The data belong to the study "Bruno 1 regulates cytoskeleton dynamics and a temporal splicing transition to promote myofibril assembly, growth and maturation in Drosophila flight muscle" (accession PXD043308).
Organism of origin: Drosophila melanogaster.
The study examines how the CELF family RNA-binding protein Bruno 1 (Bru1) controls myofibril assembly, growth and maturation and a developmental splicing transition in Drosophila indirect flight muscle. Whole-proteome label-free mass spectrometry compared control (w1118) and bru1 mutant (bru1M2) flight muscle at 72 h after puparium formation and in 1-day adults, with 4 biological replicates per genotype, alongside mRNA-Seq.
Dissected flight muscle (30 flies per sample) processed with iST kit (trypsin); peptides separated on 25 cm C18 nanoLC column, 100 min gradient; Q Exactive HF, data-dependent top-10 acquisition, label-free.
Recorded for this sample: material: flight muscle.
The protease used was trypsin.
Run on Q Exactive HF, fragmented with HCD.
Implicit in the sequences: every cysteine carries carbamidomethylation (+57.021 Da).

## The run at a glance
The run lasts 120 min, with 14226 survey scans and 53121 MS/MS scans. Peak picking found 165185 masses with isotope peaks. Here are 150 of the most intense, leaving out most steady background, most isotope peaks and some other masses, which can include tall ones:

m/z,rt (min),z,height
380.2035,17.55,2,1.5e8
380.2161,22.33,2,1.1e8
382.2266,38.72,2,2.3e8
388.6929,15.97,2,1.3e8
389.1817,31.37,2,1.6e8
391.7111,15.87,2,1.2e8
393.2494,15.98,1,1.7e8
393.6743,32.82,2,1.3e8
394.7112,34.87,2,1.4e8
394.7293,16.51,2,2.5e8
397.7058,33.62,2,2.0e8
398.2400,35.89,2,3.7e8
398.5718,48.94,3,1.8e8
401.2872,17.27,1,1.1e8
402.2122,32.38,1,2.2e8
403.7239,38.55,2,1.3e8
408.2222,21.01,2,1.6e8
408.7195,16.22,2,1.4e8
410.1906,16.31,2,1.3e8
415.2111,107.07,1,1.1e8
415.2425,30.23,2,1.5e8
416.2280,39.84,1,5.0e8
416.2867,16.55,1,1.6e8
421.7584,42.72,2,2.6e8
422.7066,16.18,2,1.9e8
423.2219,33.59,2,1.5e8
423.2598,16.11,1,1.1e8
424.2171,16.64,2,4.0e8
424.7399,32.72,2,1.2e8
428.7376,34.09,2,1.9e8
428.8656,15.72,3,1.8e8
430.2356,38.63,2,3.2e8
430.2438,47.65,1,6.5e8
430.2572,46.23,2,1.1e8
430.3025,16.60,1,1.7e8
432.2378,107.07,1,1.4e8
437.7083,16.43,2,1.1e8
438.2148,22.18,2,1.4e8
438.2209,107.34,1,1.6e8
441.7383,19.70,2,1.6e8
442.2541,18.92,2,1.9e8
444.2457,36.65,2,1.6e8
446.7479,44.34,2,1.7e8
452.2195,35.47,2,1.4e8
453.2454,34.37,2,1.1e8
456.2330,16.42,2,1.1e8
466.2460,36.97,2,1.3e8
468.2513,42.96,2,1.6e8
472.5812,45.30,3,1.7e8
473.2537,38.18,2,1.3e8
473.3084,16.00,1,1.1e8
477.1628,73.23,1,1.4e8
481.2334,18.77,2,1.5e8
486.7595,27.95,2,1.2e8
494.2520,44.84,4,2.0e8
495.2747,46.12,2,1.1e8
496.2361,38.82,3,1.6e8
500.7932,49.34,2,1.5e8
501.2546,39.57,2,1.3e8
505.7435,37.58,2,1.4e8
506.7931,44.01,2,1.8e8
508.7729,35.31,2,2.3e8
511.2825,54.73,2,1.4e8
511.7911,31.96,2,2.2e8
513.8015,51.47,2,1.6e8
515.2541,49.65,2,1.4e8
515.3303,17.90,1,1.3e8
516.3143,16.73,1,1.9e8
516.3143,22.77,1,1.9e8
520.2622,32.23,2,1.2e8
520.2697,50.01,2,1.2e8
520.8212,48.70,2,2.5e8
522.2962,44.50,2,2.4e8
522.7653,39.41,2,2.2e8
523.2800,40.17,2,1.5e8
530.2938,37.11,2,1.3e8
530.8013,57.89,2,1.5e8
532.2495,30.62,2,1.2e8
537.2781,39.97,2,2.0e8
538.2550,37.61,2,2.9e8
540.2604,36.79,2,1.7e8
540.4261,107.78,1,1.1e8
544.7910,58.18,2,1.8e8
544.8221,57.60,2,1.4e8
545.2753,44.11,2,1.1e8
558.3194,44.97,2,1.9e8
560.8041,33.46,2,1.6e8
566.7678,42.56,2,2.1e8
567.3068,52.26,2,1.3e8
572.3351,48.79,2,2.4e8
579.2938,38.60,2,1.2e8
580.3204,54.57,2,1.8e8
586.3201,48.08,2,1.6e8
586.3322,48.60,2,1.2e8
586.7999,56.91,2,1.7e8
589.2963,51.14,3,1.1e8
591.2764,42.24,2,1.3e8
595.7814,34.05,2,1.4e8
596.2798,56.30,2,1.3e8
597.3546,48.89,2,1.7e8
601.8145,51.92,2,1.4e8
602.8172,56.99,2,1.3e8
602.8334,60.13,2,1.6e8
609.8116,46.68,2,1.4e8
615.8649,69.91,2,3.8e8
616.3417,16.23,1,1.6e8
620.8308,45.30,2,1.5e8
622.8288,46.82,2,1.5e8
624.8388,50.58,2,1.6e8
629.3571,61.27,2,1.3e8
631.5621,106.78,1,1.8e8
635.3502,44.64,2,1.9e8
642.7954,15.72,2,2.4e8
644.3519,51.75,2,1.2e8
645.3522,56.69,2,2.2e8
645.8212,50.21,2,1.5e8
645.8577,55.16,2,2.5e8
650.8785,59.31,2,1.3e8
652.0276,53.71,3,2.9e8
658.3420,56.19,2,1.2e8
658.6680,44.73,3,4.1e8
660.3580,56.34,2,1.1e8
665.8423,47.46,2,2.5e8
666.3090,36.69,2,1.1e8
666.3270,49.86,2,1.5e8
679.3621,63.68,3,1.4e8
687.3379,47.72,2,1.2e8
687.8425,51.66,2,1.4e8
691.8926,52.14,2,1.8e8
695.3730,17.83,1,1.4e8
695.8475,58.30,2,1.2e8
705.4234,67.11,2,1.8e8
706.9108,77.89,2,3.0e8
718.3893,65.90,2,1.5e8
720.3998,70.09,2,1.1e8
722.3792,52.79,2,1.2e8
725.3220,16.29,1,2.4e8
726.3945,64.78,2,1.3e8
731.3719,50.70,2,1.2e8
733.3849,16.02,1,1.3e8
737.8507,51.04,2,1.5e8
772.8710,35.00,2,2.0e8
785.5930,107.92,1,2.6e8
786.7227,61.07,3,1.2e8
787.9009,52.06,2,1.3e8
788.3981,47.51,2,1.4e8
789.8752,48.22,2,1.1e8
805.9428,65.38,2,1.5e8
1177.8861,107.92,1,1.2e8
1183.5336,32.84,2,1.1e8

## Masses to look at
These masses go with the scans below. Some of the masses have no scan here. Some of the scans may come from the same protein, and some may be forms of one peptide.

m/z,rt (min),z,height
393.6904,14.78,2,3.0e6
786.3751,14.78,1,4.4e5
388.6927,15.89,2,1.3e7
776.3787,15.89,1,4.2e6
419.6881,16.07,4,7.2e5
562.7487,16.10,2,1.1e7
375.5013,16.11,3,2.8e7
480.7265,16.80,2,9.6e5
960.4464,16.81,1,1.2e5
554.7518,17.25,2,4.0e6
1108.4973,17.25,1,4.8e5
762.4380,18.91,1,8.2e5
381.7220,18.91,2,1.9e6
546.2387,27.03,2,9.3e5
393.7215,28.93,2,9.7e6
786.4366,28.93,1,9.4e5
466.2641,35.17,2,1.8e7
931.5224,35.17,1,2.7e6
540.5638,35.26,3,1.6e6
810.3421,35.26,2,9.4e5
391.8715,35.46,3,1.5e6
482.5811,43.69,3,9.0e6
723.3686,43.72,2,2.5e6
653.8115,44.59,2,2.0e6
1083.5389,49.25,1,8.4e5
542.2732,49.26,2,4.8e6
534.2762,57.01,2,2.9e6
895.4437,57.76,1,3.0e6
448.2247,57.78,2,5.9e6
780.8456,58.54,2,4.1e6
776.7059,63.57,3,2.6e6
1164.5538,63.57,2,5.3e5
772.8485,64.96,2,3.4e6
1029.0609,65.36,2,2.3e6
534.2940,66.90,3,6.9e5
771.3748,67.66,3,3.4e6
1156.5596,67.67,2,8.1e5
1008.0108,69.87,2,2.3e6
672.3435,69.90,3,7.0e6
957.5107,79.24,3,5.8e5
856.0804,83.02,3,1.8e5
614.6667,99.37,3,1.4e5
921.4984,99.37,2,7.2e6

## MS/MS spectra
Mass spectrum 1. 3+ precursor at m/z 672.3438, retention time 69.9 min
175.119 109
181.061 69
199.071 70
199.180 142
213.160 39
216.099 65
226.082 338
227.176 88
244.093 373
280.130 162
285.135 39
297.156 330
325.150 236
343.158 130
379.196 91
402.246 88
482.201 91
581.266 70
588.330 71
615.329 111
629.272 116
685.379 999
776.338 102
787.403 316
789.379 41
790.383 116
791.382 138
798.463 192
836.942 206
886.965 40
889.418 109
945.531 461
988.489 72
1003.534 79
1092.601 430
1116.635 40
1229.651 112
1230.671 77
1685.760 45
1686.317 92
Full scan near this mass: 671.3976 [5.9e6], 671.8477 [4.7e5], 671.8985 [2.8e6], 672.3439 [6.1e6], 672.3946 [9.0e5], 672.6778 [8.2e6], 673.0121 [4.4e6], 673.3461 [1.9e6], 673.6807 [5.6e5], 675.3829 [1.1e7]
Proposed sequence: ENVVGEGTHFFIPWVQR
Estimated confidence: very strong, 99%
Protein: Prohibitin 1 (Phb1, P24156)
Peak annotations:
- 175.119: y1
- 402.246: y3
- 588.330: y4
- 685.379: y5
- 798.463: y6
- 945.531: y7
- 1092.601: y8
- 1229.651: y9
- 615.329: y9(2+)
- 787.403: y13(2+)
- 836.942: y14(2+)
- 244.093: b2
- 343.158: b3
- 226.082: b2-H2O
- 325.150: b3-H2O
- 216.099: a2
- 285.135: int(HF)

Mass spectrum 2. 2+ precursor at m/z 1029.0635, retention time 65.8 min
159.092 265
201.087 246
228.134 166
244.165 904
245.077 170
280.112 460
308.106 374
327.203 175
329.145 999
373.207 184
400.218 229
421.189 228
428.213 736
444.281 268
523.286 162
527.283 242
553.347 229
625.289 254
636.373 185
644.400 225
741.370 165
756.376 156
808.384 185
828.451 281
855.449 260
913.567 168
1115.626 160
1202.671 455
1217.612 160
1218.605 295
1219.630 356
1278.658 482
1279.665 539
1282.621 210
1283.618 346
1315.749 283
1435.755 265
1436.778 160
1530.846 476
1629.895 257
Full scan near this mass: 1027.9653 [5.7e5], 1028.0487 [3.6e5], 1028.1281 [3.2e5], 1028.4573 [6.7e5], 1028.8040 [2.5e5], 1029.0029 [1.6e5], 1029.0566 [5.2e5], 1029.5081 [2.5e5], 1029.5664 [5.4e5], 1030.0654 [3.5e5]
Proposed sequence: AEQVVSQLSSDGVLTVSIPK
Estimated confidence: very strong, 99%
Protein: Heat shock protein 26 (Hsp26, P02517)
Peak annotations:
- 244.165: y2
- 444.281: y4
- 644.400: y6
- 913.567: y9
- 1115.626: y11
- 1202.671: y12
- 1315.749: y13
- 1530.846: y15
- 1629.895: y16
- 201.087: b2
- 329.145: b3
- 428.213: b4
- 527.283: b5
- 855.449: b8
- 1282.621: b13-H2O
- 1283.618: b13-NH3
- 400.218: a4
- 228.134: int(QV)
- 327.203: int(QVV)

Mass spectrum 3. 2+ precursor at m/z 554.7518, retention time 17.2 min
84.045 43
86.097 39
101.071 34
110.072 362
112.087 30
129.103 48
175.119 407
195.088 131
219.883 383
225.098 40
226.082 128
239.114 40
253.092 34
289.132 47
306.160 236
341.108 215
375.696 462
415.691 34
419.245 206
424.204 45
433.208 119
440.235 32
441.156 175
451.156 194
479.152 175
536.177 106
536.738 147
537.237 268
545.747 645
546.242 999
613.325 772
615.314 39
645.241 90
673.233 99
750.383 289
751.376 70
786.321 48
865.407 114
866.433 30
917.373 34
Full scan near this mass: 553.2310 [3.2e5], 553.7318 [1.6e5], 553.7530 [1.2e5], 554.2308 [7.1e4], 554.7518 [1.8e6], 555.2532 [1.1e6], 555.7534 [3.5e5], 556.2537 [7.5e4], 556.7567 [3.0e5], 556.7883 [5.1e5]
Proposed sequence: QDDHGHIMR
Estimated confidence: very strong, 99%
Protein: Heat shock protein 26 (Hsp26, P02517)
Peak annotations:
- 175.119: y1
- 306.160: y2
- 419.245: y3
- 613.325: y5
- 750.383: y6
- 375.696: y6(2+)
- 865.407: y7
- 433.208: y7(2+)
- 289.132: y2-NH3
- 424.204: y7-H2O(2+)
- 226.082: b2-H2O
- 341.108: b3-H2O
- 479.152: b4-NH3
- 536.177: b5-NH3
- 673.233: b6-NH3
- 786.321: b7-NH3
- 101.071: a1
- 545.747: prec-H2O(2+)
- 546.242: prec-NH3(2+)
- 195.088: int(HG)
- 225.098: int(DH-CO)
- 253.092: int(DH)
- 84.045: imm Q-NH3
- 86.097: imm L/I
- 110.072: imm H
- 112.087: imm R-NH3

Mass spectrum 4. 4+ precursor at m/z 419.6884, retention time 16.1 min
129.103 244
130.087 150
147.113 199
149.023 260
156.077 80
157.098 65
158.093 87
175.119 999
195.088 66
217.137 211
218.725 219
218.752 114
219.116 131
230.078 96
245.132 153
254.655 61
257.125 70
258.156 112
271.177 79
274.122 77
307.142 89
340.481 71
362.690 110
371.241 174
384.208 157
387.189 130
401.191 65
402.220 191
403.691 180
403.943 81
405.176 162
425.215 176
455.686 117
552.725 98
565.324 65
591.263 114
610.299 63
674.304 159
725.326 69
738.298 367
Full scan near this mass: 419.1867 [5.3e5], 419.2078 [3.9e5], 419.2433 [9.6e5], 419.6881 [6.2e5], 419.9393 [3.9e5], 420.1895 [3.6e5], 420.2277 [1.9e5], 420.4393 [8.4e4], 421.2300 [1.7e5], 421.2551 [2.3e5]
Proposed sequence: HEERQDDHGHIM(ox)R
Estimated confidence: strong, 90%
Protein: Heat shock protein 26 (Hsp26, P02517)
Peak annotations:
- 175.119: y1
- 455.686: b7(2+)
- 552.725: b9(2+)
- 158.093: y1-NH3
- 258.156: y2-CH4SO
- 371.241: y3-CH4SO
- 565.324: y5-CH4SO
- 403.691: prec-CH4SO(4+)
- 403.943: prec-CH4SO(4+) iso1

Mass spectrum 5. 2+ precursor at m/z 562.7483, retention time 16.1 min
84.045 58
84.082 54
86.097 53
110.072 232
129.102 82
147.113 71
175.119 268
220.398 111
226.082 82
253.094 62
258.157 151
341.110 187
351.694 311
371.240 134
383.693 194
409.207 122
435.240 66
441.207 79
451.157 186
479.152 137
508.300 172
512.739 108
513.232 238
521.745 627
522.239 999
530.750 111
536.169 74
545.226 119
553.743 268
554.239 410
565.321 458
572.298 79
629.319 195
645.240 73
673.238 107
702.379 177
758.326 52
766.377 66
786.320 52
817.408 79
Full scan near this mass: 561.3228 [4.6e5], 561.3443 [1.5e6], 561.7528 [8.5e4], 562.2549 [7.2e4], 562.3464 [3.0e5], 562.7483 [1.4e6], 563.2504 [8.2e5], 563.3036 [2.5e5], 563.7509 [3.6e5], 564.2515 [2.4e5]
Compared with scan 3, the neutral mass is about 15.99 Da heavier. Recurring here: scan 3's y1. Moved by the same mass, divided by the ion's charge: scan 3's y3 to 435.240, y5 to 629.319, y6 to 766.377, y6(2+) to 383.693, y7(2+) to 441.207.
Proposed sequence: QDDHGHIM(ox)R
Estimated confidence: very strong, 99%
Protein: Heat shock protein 26 (Hsp26, P02517)
Peak annotations:
- 175.119: y1
- 435.240: y3
- 572.298: y4
- 629.319: y5
- 766.377: y6
- 383.693: y6(2+)
- 441.207: y7(2+)
- 258.157: y2-CH4SO
- 371.240: y3-CH4SO
- 508.300: y4-CH4SO
- 565.321: y5-CH4SO
- 702.379: y6-CH4SO
- 351.694: y6-CH4SO(2+)
- 817.408: y7-CH4SO
- 409.207: y7-CH4SO(2+)
- 226.082: b2-H2O
- 341.110: b3-H2O
- 479.152: b4-NH3
- 536.169: b5-NH3
- 673.238: b6-NH3
- 786.320: b7-NH3
- 530.750: prec-CH4SO(2+)
- 553.743: prec-H2O(2+)
- 554.239: prec-NH3(2+)
- 84.045: imm Q-NH3
- 86.097: imm L/I
- 110.072: imm H

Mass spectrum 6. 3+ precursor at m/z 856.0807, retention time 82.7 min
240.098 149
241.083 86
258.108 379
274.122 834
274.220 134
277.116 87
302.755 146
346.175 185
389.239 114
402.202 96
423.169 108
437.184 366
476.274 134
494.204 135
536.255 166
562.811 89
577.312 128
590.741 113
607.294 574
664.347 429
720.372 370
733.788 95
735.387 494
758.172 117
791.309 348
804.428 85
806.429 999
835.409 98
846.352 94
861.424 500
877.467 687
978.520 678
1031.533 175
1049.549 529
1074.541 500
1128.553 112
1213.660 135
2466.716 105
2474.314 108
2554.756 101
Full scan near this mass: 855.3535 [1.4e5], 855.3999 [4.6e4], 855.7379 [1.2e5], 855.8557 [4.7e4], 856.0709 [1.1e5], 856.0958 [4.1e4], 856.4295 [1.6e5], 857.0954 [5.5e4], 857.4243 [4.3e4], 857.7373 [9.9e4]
Proposed sequence: unassigned
Several fragments fit a peptide of similar m/z: LCYVALDFEQEM(ox)ATAAASTSLEK (3+), giving b2 274.122, y3 389.239, b3 437.184, y4 476.274, b4 536.255, b5 607.294, y6 664.347, b6 720.372, y7 735.387, y8 806.429, y9 877.467, y11 1049.549

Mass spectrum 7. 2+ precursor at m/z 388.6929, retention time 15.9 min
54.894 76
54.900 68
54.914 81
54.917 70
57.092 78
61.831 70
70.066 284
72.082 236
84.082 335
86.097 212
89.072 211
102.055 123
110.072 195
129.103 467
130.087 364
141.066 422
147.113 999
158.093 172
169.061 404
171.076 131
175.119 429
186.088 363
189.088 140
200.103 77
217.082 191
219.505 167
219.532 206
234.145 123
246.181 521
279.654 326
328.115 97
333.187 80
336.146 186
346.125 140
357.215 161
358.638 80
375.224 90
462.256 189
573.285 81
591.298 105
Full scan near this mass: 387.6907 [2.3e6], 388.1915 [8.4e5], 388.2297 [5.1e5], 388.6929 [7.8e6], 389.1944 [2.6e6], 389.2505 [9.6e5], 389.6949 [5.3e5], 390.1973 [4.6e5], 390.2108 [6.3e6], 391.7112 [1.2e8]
Proposed sequence: ANESEVK
Estimated confidence: very strong, 99%
Protein: Heat shock protein 26 (Hsp26, P02517)
Peak annotations:
- 147.113: y1
- 246.181: y2
- 375.224: y3
- 462.256: y4
- 591.298: y5
- 186.088: b2
- 129.103: y1-H2O
- 130.087: y1-NH3
- 357.215: y3-H2O
- 573.285: y5-H2O
- 169.061: b2-NH3
- 158.093: a2
- 189.088: int(ES-CO)
- 217.082: int(ES)
- 328.115: int(ESE-H2O)
- 346.125: int(ESE)
- 72.082: imm V
- 84.082: imm K-NH3
- 102.055: imm E

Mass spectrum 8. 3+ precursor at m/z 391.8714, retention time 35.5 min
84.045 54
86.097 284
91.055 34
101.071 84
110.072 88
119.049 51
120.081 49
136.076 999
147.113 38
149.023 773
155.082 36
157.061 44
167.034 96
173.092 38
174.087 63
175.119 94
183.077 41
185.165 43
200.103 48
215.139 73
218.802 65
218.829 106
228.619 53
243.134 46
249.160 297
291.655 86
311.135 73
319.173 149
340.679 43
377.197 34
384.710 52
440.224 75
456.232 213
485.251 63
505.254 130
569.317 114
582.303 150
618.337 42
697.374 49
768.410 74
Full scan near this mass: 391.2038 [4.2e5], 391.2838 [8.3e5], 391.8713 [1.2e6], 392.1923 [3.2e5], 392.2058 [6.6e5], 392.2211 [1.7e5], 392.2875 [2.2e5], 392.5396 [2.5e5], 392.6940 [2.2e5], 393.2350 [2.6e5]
Proposed sequence: YLEAQIHGSR
Estimated confidence: very strong, 99%
Protein: Cytokine-like nuclear factor N-PAC (Ndf, Q8T079)
Peak annotations:
- 175.119: y1
- 319.173: y3
- 456.232: y4
- 228.619: y4(2+)
- 569.317: y5
- 697.374: y6
- 768.410: y7
- 384.710: y7(2+)
- 340.679: y6-NH3(2+)
- 440.224: y8-H2O(2+)
- 249.160: a2
- 200.103: int(AQ)
- 215.139: int(LE-CO)
- 243.134: int(LE)
- 84.045: imm E-H2O
- 86.097: imm L/I
- 101.071: imm Q
- 110.072: imm H
- 136.076: imm Y

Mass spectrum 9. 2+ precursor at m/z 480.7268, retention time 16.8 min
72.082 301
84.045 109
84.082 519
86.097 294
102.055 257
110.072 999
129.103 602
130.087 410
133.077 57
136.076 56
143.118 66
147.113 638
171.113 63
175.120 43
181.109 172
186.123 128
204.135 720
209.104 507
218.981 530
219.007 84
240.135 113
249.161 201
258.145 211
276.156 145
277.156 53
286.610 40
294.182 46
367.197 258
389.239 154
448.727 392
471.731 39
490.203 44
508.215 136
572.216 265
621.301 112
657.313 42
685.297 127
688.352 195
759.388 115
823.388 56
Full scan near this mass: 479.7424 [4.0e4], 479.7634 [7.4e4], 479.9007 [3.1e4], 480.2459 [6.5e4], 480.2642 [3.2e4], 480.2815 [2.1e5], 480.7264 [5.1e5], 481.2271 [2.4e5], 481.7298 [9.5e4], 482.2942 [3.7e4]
Proposed sequence: HAM(ox)TDIEK
Estimated confidence: very strong, 99%
Protein: Cytokine-like nuclear factor N-PAC (Ndf, Q8T079)
Peak annotations:
- 147.113: y1
- 276.156: y2
- 389.239: y3
- 823.388: y7
- 209.104: b2
- 572.216: b5
- 286.610: b5(2+)
- 685.297: b6
- 129.103: y1-H2O
- 130.087: y1-NH3
- 258.145: y2-H2O
- 688.352: y6-CH4SO
- 759.388: y7-CH4SO
- 508.215: b5-CH4SO
- 621.301: b6-CH4SO
- 181.109: a2
- 448.727: prec-CH4SO(2+)
- 84.045: imm E-H2O
- 84.082: imm K-NH3
- 86.097: imm L/I
- 102.055: imm E
- 110.072: imm H

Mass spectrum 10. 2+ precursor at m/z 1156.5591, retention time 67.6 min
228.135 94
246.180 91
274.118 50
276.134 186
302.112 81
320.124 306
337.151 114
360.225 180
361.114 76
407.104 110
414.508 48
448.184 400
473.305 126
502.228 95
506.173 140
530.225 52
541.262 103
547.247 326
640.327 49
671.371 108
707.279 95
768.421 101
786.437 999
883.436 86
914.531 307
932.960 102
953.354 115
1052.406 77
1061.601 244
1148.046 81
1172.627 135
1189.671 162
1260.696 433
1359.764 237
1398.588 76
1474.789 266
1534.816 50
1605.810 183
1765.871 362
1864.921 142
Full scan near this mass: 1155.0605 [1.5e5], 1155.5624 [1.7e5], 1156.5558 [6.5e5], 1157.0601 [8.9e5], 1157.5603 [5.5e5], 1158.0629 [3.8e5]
Proposed sequence: DGFQVCMDVAQFKPSELNVK
Estimated confidence: very strong, 99%
Protein: Heat shock protein 26 (Hsp26, P02517)
Peak annotations:
- 246.180: y2
- 360.225: y3
- 473.305: y4
- 786.437: y7
- 914.531: y8
- 1061.601: y9
- 1189.671: y10
- 1260.696: y11
- 1359.764: y12
- 1474.789: y13
- 1605.810: y14
- 1765.871: y15
- 883.436: y15(2+)
- 1864.921: y16
- 932.960: y16(2+)
- 320.124: b3
- 448.184: b4
- 547.247: b5
- 707.279: b6
- 953.354: b8
- 1052.406: b9
- 1398.588: b12
- 671.371: y6-H2O
- 768.421: y7-H2O
- 1172.627: y10-NH3
- 302.112: b3-H2O
- 530.225: b5-NH3
- 1148.046: prec-NH3(2+)
- 228.135: int(QV)
- 276.134: int(FQ)
- 407.104: int(CMD)
- 506.173: int(VCMD)
- 541.262: int(PSELN)
- 640.327: int(PSELNV)

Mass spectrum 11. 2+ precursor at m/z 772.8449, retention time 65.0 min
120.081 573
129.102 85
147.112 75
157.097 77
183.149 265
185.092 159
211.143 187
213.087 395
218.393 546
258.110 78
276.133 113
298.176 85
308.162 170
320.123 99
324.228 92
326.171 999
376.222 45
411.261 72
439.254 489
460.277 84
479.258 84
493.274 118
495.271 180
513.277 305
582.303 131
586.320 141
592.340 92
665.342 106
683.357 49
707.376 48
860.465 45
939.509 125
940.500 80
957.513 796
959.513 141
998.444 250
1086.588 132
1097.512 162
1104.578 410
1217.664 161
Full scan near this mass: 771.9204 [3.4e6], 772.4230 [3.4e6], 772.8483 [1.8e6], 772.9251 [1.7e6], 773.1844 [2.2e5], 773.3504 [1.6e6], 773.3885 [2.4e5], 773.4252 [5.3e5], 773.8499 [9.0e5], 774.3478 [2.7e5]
Relative to scan 10, the neutral mass is about 767.43 Da lighter. Recurring here: that scan's b3. Moved by the same mass: that scan's y11 to 493.274 (y4 here), y12 to 592.340 (y5 here), y13 to 707.376 (y6 here), y15 to 998.444 (y8 here), y16 to 1097.512 (y9 here).
Proposed sequence: DGFQVCMDVAQFK
Estimated confidence: strong, 95%
Protein: Heat shock protein 26 (Hsp26, P02517)
Peak annotations:
- 147.112: y1
- 493.274: y4
- 592.340: y5
- 707.376: y6
- 998.444: y8
- 1097.512: y9
- 320.123: b3
- 129.102: y1-H2O
- 120.081: imm F

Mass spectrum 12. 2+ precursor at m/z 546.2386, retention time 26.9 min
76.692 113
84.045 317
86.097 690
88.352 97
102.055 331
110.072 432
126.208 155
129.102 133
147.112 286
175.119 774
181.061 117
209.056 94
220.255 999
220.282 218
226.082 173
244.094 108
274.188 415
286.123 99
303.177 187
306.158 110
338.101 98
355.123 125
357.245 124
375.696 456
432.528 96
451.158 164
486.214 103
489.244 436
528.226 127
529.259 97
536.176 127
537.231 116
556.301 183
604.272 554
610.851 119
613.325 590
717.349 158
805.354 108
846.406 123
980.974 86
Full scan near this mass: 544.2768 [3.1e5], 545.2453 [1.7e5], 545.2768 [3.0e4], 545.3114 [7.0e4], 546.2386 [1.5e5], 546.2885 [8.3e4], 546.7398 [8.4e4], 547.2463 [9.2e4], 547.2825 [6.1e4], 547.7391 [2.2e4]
Relative to scan 3, the neutral mass is about 17.03 Da lighter. Recurring here: scan 3's y1, y2, y5 and y6(2+).
Proposed sequence: (pyro)-QDDHGHIMR
Estimated confidence: very strong, 99%
Protein: Heat shock protein 26 (Hsp26, P02517)
Peak annotations:
- 175.119: y1
- 306.158: y2
- 556.301: y4
- 613.325: y5
- 375.696: y6(2+)
- 536.176: b5
- 209.056: b2-H2O
- 84.045: a1
- 537.231: prec-H2O(2+)
- 86.097: imm L/I
- 110.072: imm H

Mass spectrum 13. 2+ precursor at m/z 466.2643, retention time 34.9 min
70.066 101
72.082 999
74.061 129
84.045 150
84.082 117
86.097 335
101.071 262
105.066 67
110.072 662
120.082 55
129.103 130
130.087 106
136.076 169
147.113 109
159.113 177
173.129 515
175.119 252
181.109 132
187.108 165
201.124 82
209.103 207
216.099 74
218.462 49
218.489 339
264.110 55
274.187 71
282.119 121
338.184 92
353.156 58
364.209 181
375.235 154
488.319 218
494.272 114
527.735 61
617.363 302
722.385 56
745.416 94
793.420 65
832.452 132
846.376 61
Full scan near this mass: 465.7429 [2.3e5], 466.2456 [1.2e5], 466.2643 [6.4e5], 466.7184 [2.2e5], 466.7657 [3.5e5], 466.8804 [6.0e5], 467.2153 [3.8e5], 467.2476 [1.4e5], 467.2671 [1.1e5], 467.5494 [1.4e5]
Proposed sequence: VSQELTVR
Estimated confidence: very strong, 99%
Protein: Prohibitin 1 (Phb1, P24156)
Peak annotations:
- 175.119: y1
- 274.187: y2
- 375.235: y3
- 488.319: y4
- 617.363: y5
- 745.416: y6
- 832.452: y7
- 187.108: b2
- 364.209: y6-H2O(2+)
- 159.113: a2
- 173.129: int(TV-CO)
- 201.124: int(TV)
- 216.099: int(SQ)
- 72.082: imm V
- 74.061: imm T
- 84.045: imm E-H2O
- 86.097: imm L/I
- 101.071: imm Q

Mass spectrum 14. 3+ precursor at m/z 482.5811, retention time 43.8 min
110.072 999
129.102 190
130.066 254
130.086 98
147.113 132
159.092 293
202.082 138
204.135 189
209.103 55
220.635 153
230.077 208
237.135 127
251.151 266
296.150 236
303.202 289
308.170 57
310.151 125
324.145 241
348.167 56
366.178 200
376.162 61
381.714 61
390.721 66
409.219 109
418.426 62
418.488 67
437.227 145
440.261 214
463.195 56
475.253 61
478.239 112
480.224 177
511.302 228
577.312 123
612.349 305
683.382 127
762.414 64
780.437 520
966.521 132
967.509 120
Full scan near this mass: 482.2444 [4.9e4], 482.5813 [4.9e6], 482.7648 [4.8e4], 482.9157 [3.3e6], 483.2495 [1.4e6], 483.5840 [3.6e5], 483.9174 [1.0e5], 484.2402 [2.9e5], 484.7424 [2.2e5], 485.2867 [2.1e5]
Proposed sequence: NDIHWPATAHVGK
Estimated confidence: very strong, 99%
Protein: Heat shock protein 26 (Hsp26, P02517)
Peak annotations:
- 147.113: y1
- 204.135: y2
- 303.202: y3
- 440.261: y4
- 220.635: y4(2+)
- 511.302: y5
- 612.349: y6
- 683.382: y7
- 780.437: y8
- 390.721: y8(2+)
- 966.521: y9
- 230.077: b2
- 480.224: b4
- 129.102: y1-H2O
- 130.086: y1-NH3
- 762.414: y8-H2O
- 381.714: y8-H2O(2+)
- 475.253: y9-NH3(2+)
- 463.195: b4-NH3
- 202.082: a2
- 209.103: int(AH)
- 237.135: int(HV)
- 251.151: int(IH)
- 296.150: int(HW-CO)
- 308.170: int(AHV)
- 310.151: int(TAH)
- 324.145: int(HW)
- 366.178: int(DIH)
- 409.219: int(TAHV)
- 437.227: int(IHW)
- 478.239: int(PATAH)
- 577.312: int(PATAHV)
- 110.072: imm H
- 159.092: imm W

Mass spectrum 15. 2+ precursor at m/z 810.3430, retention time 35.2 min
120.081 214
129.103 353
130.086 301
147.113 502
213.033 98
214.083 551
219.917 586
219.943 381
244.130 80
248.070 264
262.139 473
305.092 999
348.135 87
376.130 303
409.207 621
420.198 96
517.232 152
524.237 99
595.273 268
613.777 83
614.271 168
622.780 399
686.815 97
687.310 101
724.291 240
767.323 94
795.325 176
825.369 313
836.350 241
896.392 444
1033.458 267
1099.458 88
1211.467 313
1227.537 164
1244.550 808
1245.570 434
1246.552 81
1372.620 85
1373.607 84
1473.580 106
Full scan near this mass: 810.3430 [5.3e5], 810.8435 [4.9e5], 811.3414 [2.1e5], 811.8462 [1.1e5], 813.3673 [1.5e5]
Proposed sequence: SCGAPNHATEADFDK
Estimated confidence: very strong, 99%
Protein: Cytokine-like nuclear factor N-PAC (Ndf, Q8T079)
Peak annotations:
- 147.113: y1
- 262.139: y2
- 409.207: y3
- 524.237: y4
- 595.273: y5
- 825.369: y7
- 896.392: y8
- 1033.458: y9
- 517.232: y9(2+)
- 1244.550: y11
- 622.780: y11(2+)
- 1372.620: y13
- 686.815: y13(2+)
- 248.070: b2
- 305.092: b3
- 376.130: b4
- 724.291: b7
- 795.325: b8
- 1211.467: b12
- 1473.580: b14
- 129.103: y1-H2O
- 130.086: y1-NH3
- 244.130: y2-H2O
- 1227.537: y11-NH3
- 613.777: y11-H2O(2+)
- 614.271: y11-NH3(2+)
- 348.135: a4
- 767.323: a8
- 420.198: int(APNH)
- 120.081: imm F

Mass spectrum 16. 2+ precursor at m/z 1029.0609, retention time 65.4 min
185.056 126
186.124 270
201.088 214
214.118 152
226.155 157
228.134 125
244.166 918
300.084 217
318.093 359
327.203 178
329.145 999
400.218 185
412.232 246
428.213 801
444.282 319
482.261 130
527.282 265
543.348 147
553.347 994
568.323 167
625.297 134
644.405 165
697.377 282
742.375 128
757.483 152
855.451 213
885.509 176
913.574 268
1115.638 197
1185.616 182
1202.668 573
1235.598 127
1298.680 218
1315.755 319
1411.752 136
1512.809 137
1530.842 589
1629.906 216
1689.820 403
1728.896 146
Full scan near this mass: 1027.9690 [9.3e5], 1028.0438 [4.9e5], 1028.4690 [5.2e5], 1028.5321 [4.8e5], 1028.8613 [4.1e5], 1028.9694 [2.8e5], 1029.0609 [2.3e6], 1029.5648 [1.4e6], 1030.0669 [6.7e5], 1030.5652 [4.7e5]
Same precursor as scan 2 and at about the same time. Recurring here: that scan's y4, y6, y9, y11, y12, y13, y15 and y16.
Proposed sequence: AEQVVSQLSSDGVLTVSIPK
Estimated confidence: very strong, 99%
Protein: Heat shock protein 26 (Hsp26, P02517)
Peak annotations:
- 244.166: y2
- 444.282: y4
- 543.348: y5
- 644.405: y6
- 757.483: y7
- 913.574: y9
- 1115.638: y11
- 1202.668: y12
- 1315.755: y13
- 1530.842: y15
- 1629.906: y16
- 201.088: b2
- 329.145: b3
- 428.213: b4
- 527.282: b5
- 742.375: b7
- 855.451: b8
- 226.155: y2-H2O
- 1512.809: y15-H2O
- 400.218: a4
- 228.134: int(QV)
- 327.203: int(QVV)

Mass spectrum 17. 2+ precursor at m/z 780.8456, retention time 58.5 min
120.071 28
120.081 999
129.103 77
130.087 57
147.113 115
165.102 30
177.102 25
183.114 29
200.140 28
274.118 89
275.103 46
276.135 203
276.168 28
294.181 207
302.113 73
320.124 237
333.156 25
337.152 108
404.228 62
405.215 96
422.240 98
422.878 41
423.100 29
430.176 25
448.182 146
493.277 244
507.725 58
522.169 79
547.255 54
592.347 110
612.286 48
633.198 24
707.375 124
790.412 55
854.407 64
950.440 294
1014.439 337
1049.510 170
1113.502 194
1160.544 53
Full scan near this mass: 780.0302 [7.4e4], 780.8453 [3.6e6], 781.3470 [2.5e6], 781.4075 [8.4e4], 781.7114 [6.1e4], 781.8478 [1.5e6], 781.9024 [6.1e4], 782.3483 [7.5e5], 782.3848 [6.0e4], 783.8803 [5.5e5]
Compared with scan 11, the neutral mass is about 16.00 Da heavier. The peaks in common include that scan's b3, y1, y4, y5 and y6. Shifted by that mass: scan 11's y8 to 1014.439, y9 to 1113.502.
Proposed sequence: DGFQVCM(ox)DVAQFK
Estimated confidence: very strong, 99%
Protein: Heat shock protein 26 (Hsp26, P02517)
Peak annotations:
- 147.113: y1
- 294.181: y2
- 422.240: y3
- 493.277: y4
- 592.347: y5
- 707.375: y6
- 854.407: y7
- 1014.439: y8
- 507.725: y8(2+)
- 1113.502: y9
- 320.124: b3
- 448.182: b4
- 547.255: b5
- 129.103: y1-H2O
- 130.087: y1-NH3
- 404.228: y3-H2O
- 405.215: y3-NH3
- 790.412: y7-CH4SO
- 950.440: y8-CH4SO
- 1049.510: y9-CH4SO
- 612.286: y10-H2O(2+)
- 302.113: b3-H2O
- 430.176: b4-H2O
- 276.135: int(FQ)
- 333.156: int(GFQ)
- 423.100: int(CM(ox)D)
- 522.169: int(VCM(ox)D)
- 120.081: imm F

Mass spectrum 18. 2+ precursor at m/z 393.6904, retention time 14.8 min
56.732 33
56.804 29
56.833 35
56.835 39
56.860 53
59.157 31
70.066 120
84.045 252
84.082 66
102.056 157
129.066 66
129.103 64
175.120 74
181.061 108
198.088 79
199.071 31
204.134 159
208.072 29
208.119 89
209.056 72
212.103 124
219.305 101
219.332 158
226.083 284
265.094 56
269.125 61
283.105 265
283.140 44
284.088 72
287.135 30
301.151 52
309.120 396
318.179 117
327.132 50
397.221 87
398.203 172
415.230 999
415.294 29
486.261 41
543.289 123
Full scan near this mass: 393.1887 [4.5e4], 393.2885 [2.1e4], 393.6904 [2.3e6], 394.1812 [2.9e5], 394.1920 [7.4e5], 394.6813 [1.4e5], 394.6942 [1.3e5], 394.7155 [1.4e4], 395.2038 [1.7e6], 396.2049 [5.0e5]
Proposed sequence: ENGAPNGK
Estimated confidence: very strong, 99%
Protein: Heat shock protein 26 (Hsp26, P02517)
Peak annotations:
- 204.134: y2
- 318.179: y3
- 415.230: y4
- 208.119: y4(2+)
- 486.261: y5
- 543.289: y6
- 129.103: y1-H2O
- 301.151: y3-NH3
- 397.221: y4-H2O
- 398.203: y4-NH3
- 226.083: b2-H2O
- 283.105: b3-H2O
- 284.088: b3-NH3
- 102.056: a1
- 129.066: int(GA)
- 212.103: int(PN)
- 269.125: int(PNG)
- 283.140: int(APN)
- 70.066: imm P
- 84.045: imm E-H2O
- 84.082: imm K-NH3

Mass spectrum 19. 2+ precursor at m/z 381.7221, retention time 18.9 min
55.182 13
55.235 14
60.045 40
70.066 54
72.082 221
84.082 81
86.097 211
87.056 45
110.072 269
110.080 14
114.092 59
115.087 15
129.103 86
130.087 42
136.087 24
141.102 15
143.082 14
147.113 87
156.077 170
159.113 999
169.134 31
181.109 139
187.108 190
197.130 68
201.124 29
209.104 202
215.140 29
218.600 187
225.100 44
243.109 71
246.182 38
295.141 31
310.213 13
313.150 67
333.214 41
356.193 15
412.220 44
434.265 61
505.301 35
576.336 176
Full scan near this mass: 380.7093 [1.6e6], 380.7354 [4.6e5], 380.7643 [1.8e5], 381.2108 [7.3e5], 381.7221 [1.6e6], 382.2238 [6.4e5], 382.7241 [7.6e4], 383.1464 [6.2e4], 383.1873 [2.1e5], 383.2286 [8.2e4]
Proposed sequence: SVAATSVK
Estimated confidence: very strong, 99%
Protein: Cytokine-like nuclear factor N-PAC (Ndf, Q8T079)
Peak annotations:
- 147.113: y1
- 246.182: y2
- 333.214: y3
- 434.265: y4
- 505.301: y5
- 576.336: y6
- 187.108: b2
- 129.103: y1-H2O
- 130.087: y1-NH3
- 412.220: b5-H2O
- 60.045: a1
- 159.113: a2
- 115.087: int(AA-CO)
- 143.082: int(AA)
- 72.082: imm V
- 84.082: imm K-NH3

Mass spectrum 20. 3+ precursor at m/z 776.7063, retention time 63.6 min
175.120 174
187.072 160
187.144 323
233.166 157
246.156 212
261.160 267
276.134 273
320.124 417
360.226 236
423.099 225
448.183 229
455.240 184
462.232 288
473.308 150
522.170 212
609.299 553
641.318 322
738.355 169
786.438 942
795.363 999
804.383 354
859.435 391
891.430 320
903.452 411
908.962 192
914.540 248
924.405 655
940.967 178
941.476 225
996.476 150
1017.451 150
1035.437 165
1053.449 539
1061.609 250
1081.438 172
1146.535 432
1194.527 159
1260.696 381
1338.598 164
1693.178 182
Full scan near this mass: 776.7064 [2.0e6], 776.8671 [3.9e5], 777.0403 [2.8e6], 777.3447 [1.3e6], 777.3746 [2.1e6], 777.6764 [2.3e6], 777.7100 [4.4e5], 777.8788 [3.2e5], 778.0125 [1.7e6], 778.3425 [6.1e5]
Compared with scan 10, this peptide measures about 15.99 Da heavier. Shared peaks include scan 10's b3, b4, y3, y4, y7, y8, y9 and y11. Moved by the same mass, divided by the ion's charge: scan 10's y15(2+) to 891.430, y16(2+) to 940.967.
Proposed sequence: DGFQVCM(ox)DVAQFKPSELNVK
Estimated confidence: strong, 90%
Protein: Heat shock protein 26 (Hsp26, P02517)
Peak annotations:
- 360.226: y3
- 473.308: y4
- 786.438: y7
- 914.540: y8
- 1061.609: y9
- 1260.696: y11
- 891.430: y15(2+)
- 940.967: y16(2+)
- 320.124: b3
- 448.183: b4
- 859.435: y15-CH4SO(2+)
- 996.476: y17-NH3(2+)
- 423.099: int(CM(ox)D)
- 522.170: int(VCM(ox)D)
- 941.476: y16(2+) iso1
Likely also present: AFVHWYVGEGMEEGEFSEAR (3+), giving y1 175.120, y2 246.156, b4 455.240, y4 462.232, y5 609.299, b5 641.318, y7 795.363, b6 804.383, b7 903.452, y8 924.405, y9 1053.449, b10 1146.535

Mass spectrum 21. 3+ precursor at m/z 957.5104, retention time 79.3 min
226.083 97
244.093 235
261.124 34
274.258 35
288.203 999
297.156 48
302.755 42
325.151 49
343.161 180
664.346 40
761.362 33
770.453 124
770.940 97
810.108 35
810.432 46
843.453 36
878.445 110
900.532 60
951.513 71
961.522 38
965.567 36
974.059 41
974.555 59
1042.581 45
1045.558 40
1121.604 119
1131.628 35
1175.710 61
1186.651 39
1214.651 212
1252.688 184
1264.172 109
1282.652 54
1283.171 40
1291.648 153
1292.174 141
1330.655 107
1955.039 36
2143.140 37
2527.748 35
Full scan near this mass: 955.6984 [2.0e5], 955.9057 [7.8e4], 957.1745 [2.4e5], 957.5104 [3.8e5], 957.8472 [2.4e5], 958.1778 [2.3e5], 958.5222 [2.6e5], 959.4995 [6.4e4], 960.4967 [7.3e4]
Proposed sequence: ENVVGEGTHFFIPWVQRPIIFDIR with an M+1 precursor
Estimated confidence: strong, 90%
Protein: Prohibitin 1 (Phb1, P24156)
Peak annotations:
- 288.203: y2
- 770.453: y12(2+)
- 900.532: y14(2+)
- 974.059: y15(2+)
- 1042.581: y16(2+)
- 1121.604: y18(2+)
- 1214.651: y20(2+)
- 1264.172: y21(2+)
- 244.093: b2
- 343.161: b3
- 1330.655: b12
- 1291.648: b22(2+)
- 226.083: b2-H2O
- 325.151: b3-H2O
- 1282.652: b22-H2O(2+)
- 1283.171: b22-NH3(2+)
- 951.513: prec-NH3(3+)
- 974.555: y15(2+) iso1

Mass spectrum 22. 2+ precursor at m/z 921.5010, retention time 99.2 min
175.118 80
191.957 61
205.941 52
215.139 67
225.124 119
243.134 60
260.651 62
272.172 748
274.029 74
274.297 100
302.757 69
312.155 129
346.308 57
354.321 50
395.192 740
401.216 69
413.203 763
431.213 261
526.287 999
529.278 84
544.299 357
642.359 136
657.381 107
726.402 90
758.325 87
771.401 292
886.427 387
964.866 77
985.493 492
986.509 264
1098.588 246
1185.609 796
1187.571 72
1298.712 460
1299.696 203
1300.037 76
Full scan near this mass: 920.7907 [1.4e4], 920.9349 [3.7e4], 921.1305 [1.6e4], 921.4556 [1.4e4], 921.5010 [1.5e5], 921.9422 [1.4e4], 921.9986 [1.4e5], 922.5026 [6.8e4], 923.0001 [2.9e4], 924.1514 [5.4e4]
Proposed sequence: (ac)-SLSTLLSLVDELQEPR
Estimated confidence: very strong, 99%
Protein: Heat shock protein 26 (Hsp26, P02517)
Peak annotations:
- 175.118: y1
- 272.172: y2
- 401.216: y3
- 529.278: y4
- 642.359: y5
- 771.401: y6
- 886.427: y7
- 985.493: y8
- 1098.588: y9
- 1185.609: y10
- 1298.712: y11
- 243.134: b2
- 431.213: b4
- 544.299: b5
- 657.381: b6
- 225.124: b2-H2O
- 312.155: b3-H2O
- 413.203: b4-H2O
- 526.287: b5-H2O
- 726.402: b7-H2O
- 215.139: a2

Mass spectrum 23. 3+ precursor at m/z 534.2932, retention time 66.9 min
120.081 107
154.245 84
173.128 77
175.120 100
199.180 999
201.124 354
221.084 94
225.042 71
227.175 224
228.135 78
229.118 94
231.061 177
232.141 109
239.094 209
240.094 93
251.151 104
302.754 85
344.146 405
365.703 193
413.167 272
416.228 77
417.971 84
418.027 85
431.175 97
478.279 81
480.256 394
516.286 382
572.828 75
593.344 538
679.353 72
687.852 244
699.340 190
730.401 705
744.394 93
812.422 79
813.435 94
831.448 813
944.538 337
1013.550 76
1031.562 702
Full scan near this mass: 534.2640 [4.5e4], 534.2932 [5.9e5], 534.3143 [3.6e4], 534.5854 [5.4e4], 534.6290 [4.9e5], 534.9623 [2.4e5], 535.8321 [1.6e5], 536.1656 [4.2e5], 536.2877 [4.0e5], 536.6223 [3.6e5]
Proposed sequence: ILDDISLTHLTFGR
Estimated confidence: very strong, 99%
Protein: Prohibitin 1 (Phb1, P24156)
Peak annotations:
- 175.120: y1
- 232.141: y2
- 480.256: y4
- 593.344: y5
- 730.401: y6
- 365.703: y6(2+)
- 831.448: y7
- 416.228: y7(2+)
- 944.538: y8
- 1031.562: y9
- 516.286: y9(2+)
- 572.828: y10(2+)
- 687.852: y12(2+)
- 744.394: y13(2+)
- 227.175: b2
- 813.435: y7-H2O
- 1013.550: y9-H2O
- 679.353: y12-NH3(2+)
- 199.180: a2
- 173.128: int(IS-CO)
- 201.124: int(IS)
- 229.118: int(LD)
- 231.061: int(DD)
- 251.151: int(HL)
- 344.146: int(LDD)
- 431.175: int(DDIS)
- 120.081: imm F

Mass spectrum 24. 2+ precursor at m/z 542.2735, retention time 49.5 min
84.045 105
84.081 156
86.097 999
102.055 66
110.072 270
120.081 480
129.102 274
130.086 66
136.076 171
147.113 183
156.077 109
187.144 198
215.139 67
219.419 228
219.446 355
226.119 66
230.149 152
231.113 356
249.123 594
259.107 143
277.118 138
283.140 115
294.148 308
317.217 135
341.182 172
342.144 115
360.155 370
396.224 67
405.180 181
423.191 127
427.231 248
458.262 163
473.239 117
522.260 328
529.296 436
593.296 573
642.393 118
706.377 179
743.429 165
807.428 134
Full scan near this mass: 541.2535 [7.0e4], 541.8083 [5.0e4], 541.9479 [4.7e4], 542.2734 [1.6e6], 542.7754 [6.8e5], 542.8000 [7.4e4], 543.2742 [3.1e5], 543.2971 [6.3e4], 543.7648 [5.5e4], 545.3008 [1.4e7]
Proposed sequence: EFTLAVEM(ox)K
Estimated confidence: very strong, 99%
Protein: Prohibitin 1 (Phb1, P24156)
Peak annotations:
- 147.113: y1
- 294.148: y2
- 423.191: y3
- 522.260: y4
- 593.296: y5
- 706.377: y6
- 807.428: y7
- 277.118: b2
- 129.102: y1-H2O
- 130.086: y1-NH3
- 230.149: y2-CH4SO
- 405.180: y3-H2O
- 458.262: y4-CH4SO
- 529.296: y5-CH4SO
- 743.429: y7-CH4SO
- 259.107: b2-H2O
- 360.155: b3-H2O
- 473.239: b4-H2O
- 102.055: a1
- 249.123: a2
- 187.144: int(TL-CO)
- 215.139: int(TL)
- 84.045: imm E-H2O
- 84.081: imm K-NH3
- 86.097: imm L/I
- 120.081: imm F

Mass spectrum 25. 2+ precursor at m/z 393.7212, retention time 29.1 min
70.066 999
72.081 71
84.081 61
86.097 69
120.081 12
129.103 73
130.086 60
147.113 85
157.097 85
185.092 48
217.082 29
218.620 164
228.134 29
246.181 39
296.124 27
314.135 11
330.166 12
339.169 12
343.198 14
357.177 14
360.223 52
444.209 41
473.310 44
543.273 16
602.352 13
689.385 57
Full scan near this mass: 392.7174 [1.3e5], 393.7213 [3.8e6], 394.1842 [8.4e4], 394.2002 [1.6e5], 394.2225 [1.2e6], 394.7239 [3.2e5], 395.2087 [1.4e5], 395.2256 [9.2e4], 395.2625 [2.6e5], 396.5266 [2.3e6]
Compared with scan 10, the neutral mass is about 1525.68 Da lighter. Shared peaks include scan 10's y2, y3 and y4.
Proposed sequence: PSELNVK
Estimated confidence: very strong, 99%
Protein: Heat shock protein 26 (Hsp26, P02517)
Peak annotations:
- 147.113: y1
- 246.181: y2
- 360.223: y3
- 473.310: y4
- 602.352: y5
- 689.385: y6
- 185.092: b2
- 314.135: b3
- 129.103: y1-H2O
- 130.086: y1-NH3
- 343.198: y3-NH3
- 296.124: b3-H2O
- 157.097: a2
- 217.082: int(SE)
- 228.134: int(LN)
- 330.166: int(SEL)
- 339.169: int(ELN-H2O)
- 357.177: int(ELN)
- 444.209: int(SELN)
- 70.066: imm P
- 72.081: imm V
- 84.081: imm K-NH3
- 86.097: imm L/I

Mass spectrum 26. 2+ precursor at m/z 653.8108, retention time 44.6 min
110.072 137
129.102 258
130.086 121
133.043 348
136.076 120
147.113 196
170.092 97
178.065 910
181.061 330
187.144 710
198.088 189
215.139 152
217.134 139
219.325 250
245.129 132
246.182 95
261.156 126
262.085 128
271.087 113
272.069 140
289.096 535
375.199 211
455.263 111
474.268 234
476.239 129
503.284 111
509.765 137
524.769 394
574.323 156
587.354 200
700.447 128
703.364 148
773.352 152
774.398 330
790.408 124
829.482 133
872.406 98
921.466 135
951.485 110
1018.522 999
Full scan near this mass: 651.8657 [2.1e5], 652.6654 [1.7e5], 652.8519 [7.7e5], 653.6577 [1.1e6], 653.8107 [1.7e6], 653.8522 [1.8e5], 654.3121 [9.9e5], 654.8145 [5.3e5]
Proposed sequence: CQPFAEAGAEVK
Estimated confidence: very strong, 99%
Protein: Cytokine-like nuclear factor N-PAC (Ndf, Q8T079)
Peak annotations:
- 147.113: y1
- 246.182: y2
- 503.284: y5
- 574.323: y6
- 703.364: y7
- 774.398: y8
- 921.466: y9
- 1018.522: y10
- 509.765: y10(2+)
- 289.096: b2
- 129.102: y1-H2O
- 130.086: y1-NH3
- 271.087: b2-H2O
- 272.069: b2-NH3
- 133.043: a1

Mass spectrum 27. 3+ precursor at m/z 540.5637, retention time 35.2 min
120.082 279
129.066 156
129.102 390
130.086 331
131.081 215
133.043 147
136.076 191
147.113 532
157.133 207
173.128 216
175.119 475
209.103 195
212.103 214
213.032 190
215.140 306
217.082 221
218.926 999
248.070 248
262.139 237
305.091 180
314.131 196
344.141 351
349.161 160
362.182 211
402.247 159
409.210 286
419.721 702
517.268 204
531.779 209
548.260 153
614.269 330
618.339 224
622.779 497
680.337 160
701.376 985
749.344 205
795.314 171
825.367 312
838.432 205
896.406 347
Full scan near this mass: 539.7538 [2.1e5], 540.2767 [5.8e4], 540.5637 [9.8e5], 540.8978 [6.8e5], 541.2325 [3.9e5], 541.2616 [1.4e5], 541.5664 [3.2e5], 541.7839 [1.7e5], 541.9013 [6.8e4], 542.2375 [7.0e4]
The same neutral mass as scan 15, at another charge and at about the same time. Recurring here: that scan's b3, b8, y1, y2, y3, y7, y8 and y11(2+).
Proposed sequence: SCGAPNHATEADFDK
Estimated confidence: very strong, 99%
Protein: Cytokine-like nuclear factor N-PAC (Ndf, Q8T079)
Peak annotations:
- 147.113: y1
- 262.139: y2
- 409.210: y3
- 825.367: y7
- 896.406: y8
- 622.779: y11(2+)
- 248.070: b2
- 305.091: b3
- 795.314: b8
- 129.102: y1-H2O
- 130.086: y1-NH3
- 614.269: y11-NH3(2+)
- 349.161: int(PNH)
- 120.082: imm F
- 133.043: imm C(cam)

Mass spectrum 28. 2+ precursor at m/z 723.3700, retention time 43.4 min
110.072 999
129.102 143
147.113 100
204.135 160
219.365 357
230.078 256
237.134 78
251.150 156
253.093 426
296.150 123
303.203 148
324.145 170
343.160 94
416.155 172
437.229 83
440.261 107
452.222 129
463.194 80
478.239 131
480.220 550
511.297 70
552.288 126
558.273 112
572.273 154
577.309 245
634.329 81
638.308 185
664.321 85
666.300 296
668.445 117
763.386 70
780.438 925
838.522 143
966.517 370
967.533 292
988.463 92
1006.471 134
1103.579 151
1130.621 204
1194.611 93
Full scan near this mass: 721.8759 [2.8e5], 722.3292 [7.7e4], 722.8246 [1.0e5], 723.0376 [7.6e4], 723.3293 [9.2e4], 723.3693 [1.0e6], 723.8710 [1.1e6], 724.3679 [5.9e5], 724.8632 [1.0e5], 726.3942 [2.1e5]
The same neutral mass as scan 14, in a different charge state and at about the same time. Recurring here: scan 14's b4, y1, y2, y3, y4, y5, y8 and y9.
Proposed sequence: NDIHWPATAHVGK
Estimated confidence: very strong, 99%
Protein: Heat shock protein 26 (Hsp26, P02517)
Peak annotations:
- 147.113: y1
- 204.135: y2
- 303.203: y3
- 440.261: y4
- 511.297: y5
- 780.438: y8
- 966.517: y9
- 1103.579: y10
- 552.288: y10(2+)
- 230.078: b2
- 343.160: b3
- 480.220: b4
- 666.300: b5
- 1006.471: b9
- 572.273: b10(2+)
- 129.102: y1-H2O
- 463.194: b4-NH3
- 988.463: b9-H2O
- 452.222: a4
- 638.308: a5
- 237.134: int(HV)
- 251.150: int(IH)
- 296.150: int(HW-CO)
- 324.145: int(HW)
- 437.229: int(IHW)
- 478.239: int(PATAH)
- 577.309: int(PATAHV)
- 110.072: imm H

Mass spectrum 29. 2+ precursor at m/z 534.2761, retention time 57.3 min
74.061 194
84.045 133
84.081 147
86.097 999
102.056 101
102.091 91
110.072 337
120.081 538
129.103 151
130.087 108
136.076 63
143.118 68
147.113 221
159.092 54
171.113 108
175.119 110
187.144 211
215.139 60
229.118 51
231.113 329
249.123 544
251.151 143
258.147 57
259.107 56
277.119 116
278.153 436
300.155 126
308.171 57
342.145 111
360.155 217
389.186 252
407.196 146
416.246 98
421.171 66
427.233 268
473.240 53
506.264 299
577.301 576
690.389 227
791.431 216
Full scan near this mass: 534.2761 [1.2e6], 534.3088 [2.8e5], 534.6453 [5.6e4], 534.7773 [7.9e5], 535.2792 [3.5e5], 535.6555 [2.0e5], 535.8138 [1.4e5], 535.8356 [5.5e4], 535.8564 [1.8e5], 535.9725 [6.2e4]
Relative to scan 24, this peptide measures about 15.99 Da lighter. The peaks in common include that scan's b2 and y1. Moved by the same mass: scan 24's y2 to 278.153, y3 to 407.196, y4 to 506.264, y5 to 577.301, y6 to 690.389.
Proposed sequence: EFTLAVEMK
Estimated confidence: very strong, 99%
Protein: Prohibitin 1 (Phb1, P24156)
Peak annotations:
- 147.113: y1
- 278.153: y2
- 407.196: y3
- 506.264: y4
- 577.301: y5
- 690.389: y6
- 791.431: y7
- 277.119: b2
- 129.103: y1-H2O
- 130.087: y1-NH3
- 389.186: y3-H2O
- 259.107: b2-H2O
- 360.155: b3-H2O
- 473.240: b4-H2O
- 102.056: a1
- 249.123: a2
- 143.118: int(AV-CO)
- 171.113: int(AV)
- 187.144: int(TL-CO)
- 215.139: int(TL)
- 229.118: int(VE)
- 300.155: int(AVE)
- 74.061: imm T
- 84.045: imm E-H2O
- 84.081: imm K-NH3
- 86.097: imm L/I
- 120.081: imm F

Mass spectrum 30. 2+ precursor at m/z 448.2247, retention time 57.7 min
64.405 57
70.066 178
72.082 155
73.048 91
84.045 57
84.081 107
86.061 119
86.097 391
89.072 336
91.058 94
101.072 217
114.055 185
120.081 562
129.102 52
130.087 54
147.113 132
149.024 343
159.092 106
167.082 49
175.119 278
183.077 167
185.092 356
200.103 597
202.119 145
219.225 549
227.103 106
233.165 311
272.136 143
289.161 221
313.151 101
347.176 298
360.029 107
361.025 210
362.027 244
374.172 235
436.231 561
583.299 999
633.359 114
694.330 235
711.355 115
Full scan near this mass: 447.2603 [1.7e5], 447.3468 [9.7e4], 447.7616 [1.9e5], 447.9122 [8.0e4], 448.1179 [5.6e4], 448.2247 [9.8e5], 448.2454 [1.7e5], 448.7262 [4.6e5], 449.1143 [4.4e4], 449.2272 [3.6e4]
Proposed sequence: (ac)-AAQFFNR
Estimated confidence: very strong, 99%
Protein: Prohibitin 1 (Phb1, P24156)
Peak annotations:
- 175.119: y1
- 289.161: y2
- 436.231: y3
- 583.299: y4
- 711.355: y5
- 114.055: b1
- 185.092: b2
- 313.151: b3
- 272.136: y2-NH3
- 694.330: y5-NH3
- 167.082: b2-H2O
- 86.061: a1
- 200.103: int(AQ)
- 84.045: imm Q-NH3
- 101.072: imm Q
- 120.081: imm F

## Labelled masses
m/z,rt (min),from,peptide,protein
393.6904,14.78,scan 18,ENGAPNGK,Hsp26
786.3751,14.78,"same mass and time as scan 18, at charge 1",ENGAPNGK,Hsp26
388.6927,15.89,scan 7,ANESEVK,Hsp26
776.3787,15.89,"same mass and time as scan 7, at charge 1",ANESEVK,Hsp26
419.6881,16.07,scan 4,HEERQDDHGHIM(ox)R,Hsp26
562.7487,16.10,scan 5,QDDHGHIM(ox)R,Hsp26
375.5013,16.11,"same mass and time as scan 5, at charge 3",QDDHGHIM(ox)R,Hsp26
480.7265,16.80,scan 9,HAM(ox)TDIEK,Ndf
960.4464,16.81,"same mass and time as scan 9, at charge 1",HAM(ox)TDIEK,Ndf
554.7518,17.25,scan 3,QDDHGHIMR,Hsp26
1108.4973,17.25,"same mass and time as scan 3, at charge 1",QDDHGHIMR,Hsp26
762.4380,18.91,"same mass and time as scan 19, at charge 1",SVAATSVK,Ndf
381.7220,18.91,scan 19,SVAATSVK,Ndf
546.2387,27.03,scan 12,(pyro)-QDDHGHIMR,Hsp26
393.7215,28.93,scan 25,PSELNVK,Hsp26
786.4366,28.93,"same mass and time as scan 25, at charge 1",PSELNVK,Hsp26
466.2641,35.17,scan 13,VSQELTVR,Phb1
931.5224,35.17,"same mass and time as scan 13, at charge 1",VSQELTVR,Phb1
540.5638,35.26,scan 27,SCGAPNHATEADFDK,Ndf
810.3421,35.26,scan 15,SCGAPNHATEADFDK,Ndf
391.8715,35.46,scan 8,YLEAQIHGSR,Ndf
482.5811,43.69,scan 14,NDIHWPATAHVGK,Hsp26
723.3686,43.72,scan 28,NDIHWPATAHVGK,Hsp26
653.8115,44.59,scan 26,CQPFAEAGAEVK,Ndf
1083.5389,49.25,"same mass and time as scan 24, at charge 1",EFTLAVEM(ox)K,Phb1
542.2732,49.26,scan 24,EFTLAVEM(ox)K,Phb1
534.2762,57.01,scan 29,EFTLAVEMK,Phb1
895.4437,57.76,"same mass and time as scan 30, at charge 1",(ac)-AAQFFNR,Phb1
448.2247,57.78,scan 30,(ac)-AAQFFNR,Phb1
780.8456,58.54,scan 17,DGFQVCM(ox)DVAQFK,Hsp26
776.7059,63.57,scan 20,DGFQVCM(ox)DVAQFKPSELNVK,Hsp26
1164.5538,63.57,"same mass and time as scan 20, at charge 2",DGFQVCM(ox)DVAQFKPSELNVK,Hsp26
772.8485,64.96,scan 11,DGFQVCMDVAQFK,Hsp26
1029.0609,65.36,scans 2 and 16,AEQVVSQLSSDGVLTVSIPK,Hsp26
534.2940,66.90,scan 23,ILDDISLTHLTFGR,Phb1
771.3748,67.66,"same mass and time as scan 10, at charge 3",DGFQVCMDVAQFKPSELNVK,Hsp26
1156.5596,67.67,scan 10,DGFQVCMDVAQFKPSELNVK,Hsp26
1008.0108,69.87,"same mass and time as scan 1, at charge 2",ENVVGEGTHFFIPWVQR,Phb1
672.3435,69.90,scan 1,ENVVGEGTHFFIPWVQR,Phb1
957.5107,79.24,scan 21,ENVVGEGTHFFIPWVQRPIIFDIR with an M+1 precursor,Phb1
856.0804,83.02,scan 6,unknown,-
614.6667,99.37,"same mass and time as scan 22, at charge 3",(ac)-SLSTLLSLVDELQEPR,Hsp26
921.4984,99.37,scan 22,(ac)-SLSTLLSLVDELQEPR,Hsp26

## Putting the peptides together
- Scans 1, 13, 21, 23, 24, 29 and 30: 6 peptides of Prohibitin 1 (Phb1, P24156). These scans cover residues 2-8, 47-70, 150-157 and 164-186 of its 276 residues.
- Scans 2, 3, 4, 5, 7, 10, 11, 12, 14, 16, 17, 18, 20, 22, 25 and 28: 10 peptides of Heat shock protein 26 (Hsp26, P02517). These scans cover residues 2-17, 74-106, 118-130, 144-163, 190-196 and 199-206 of its 208 residues.
- Scans 8, 9, 15, 19, 26 and 27: 5 peptides of Cytokine-like nuclear factor N-PAC (Ndf, Q8T079). These scans cover residues 97-104, 119-133, 202-209, 351-362 and 431-440 of its 602 residues.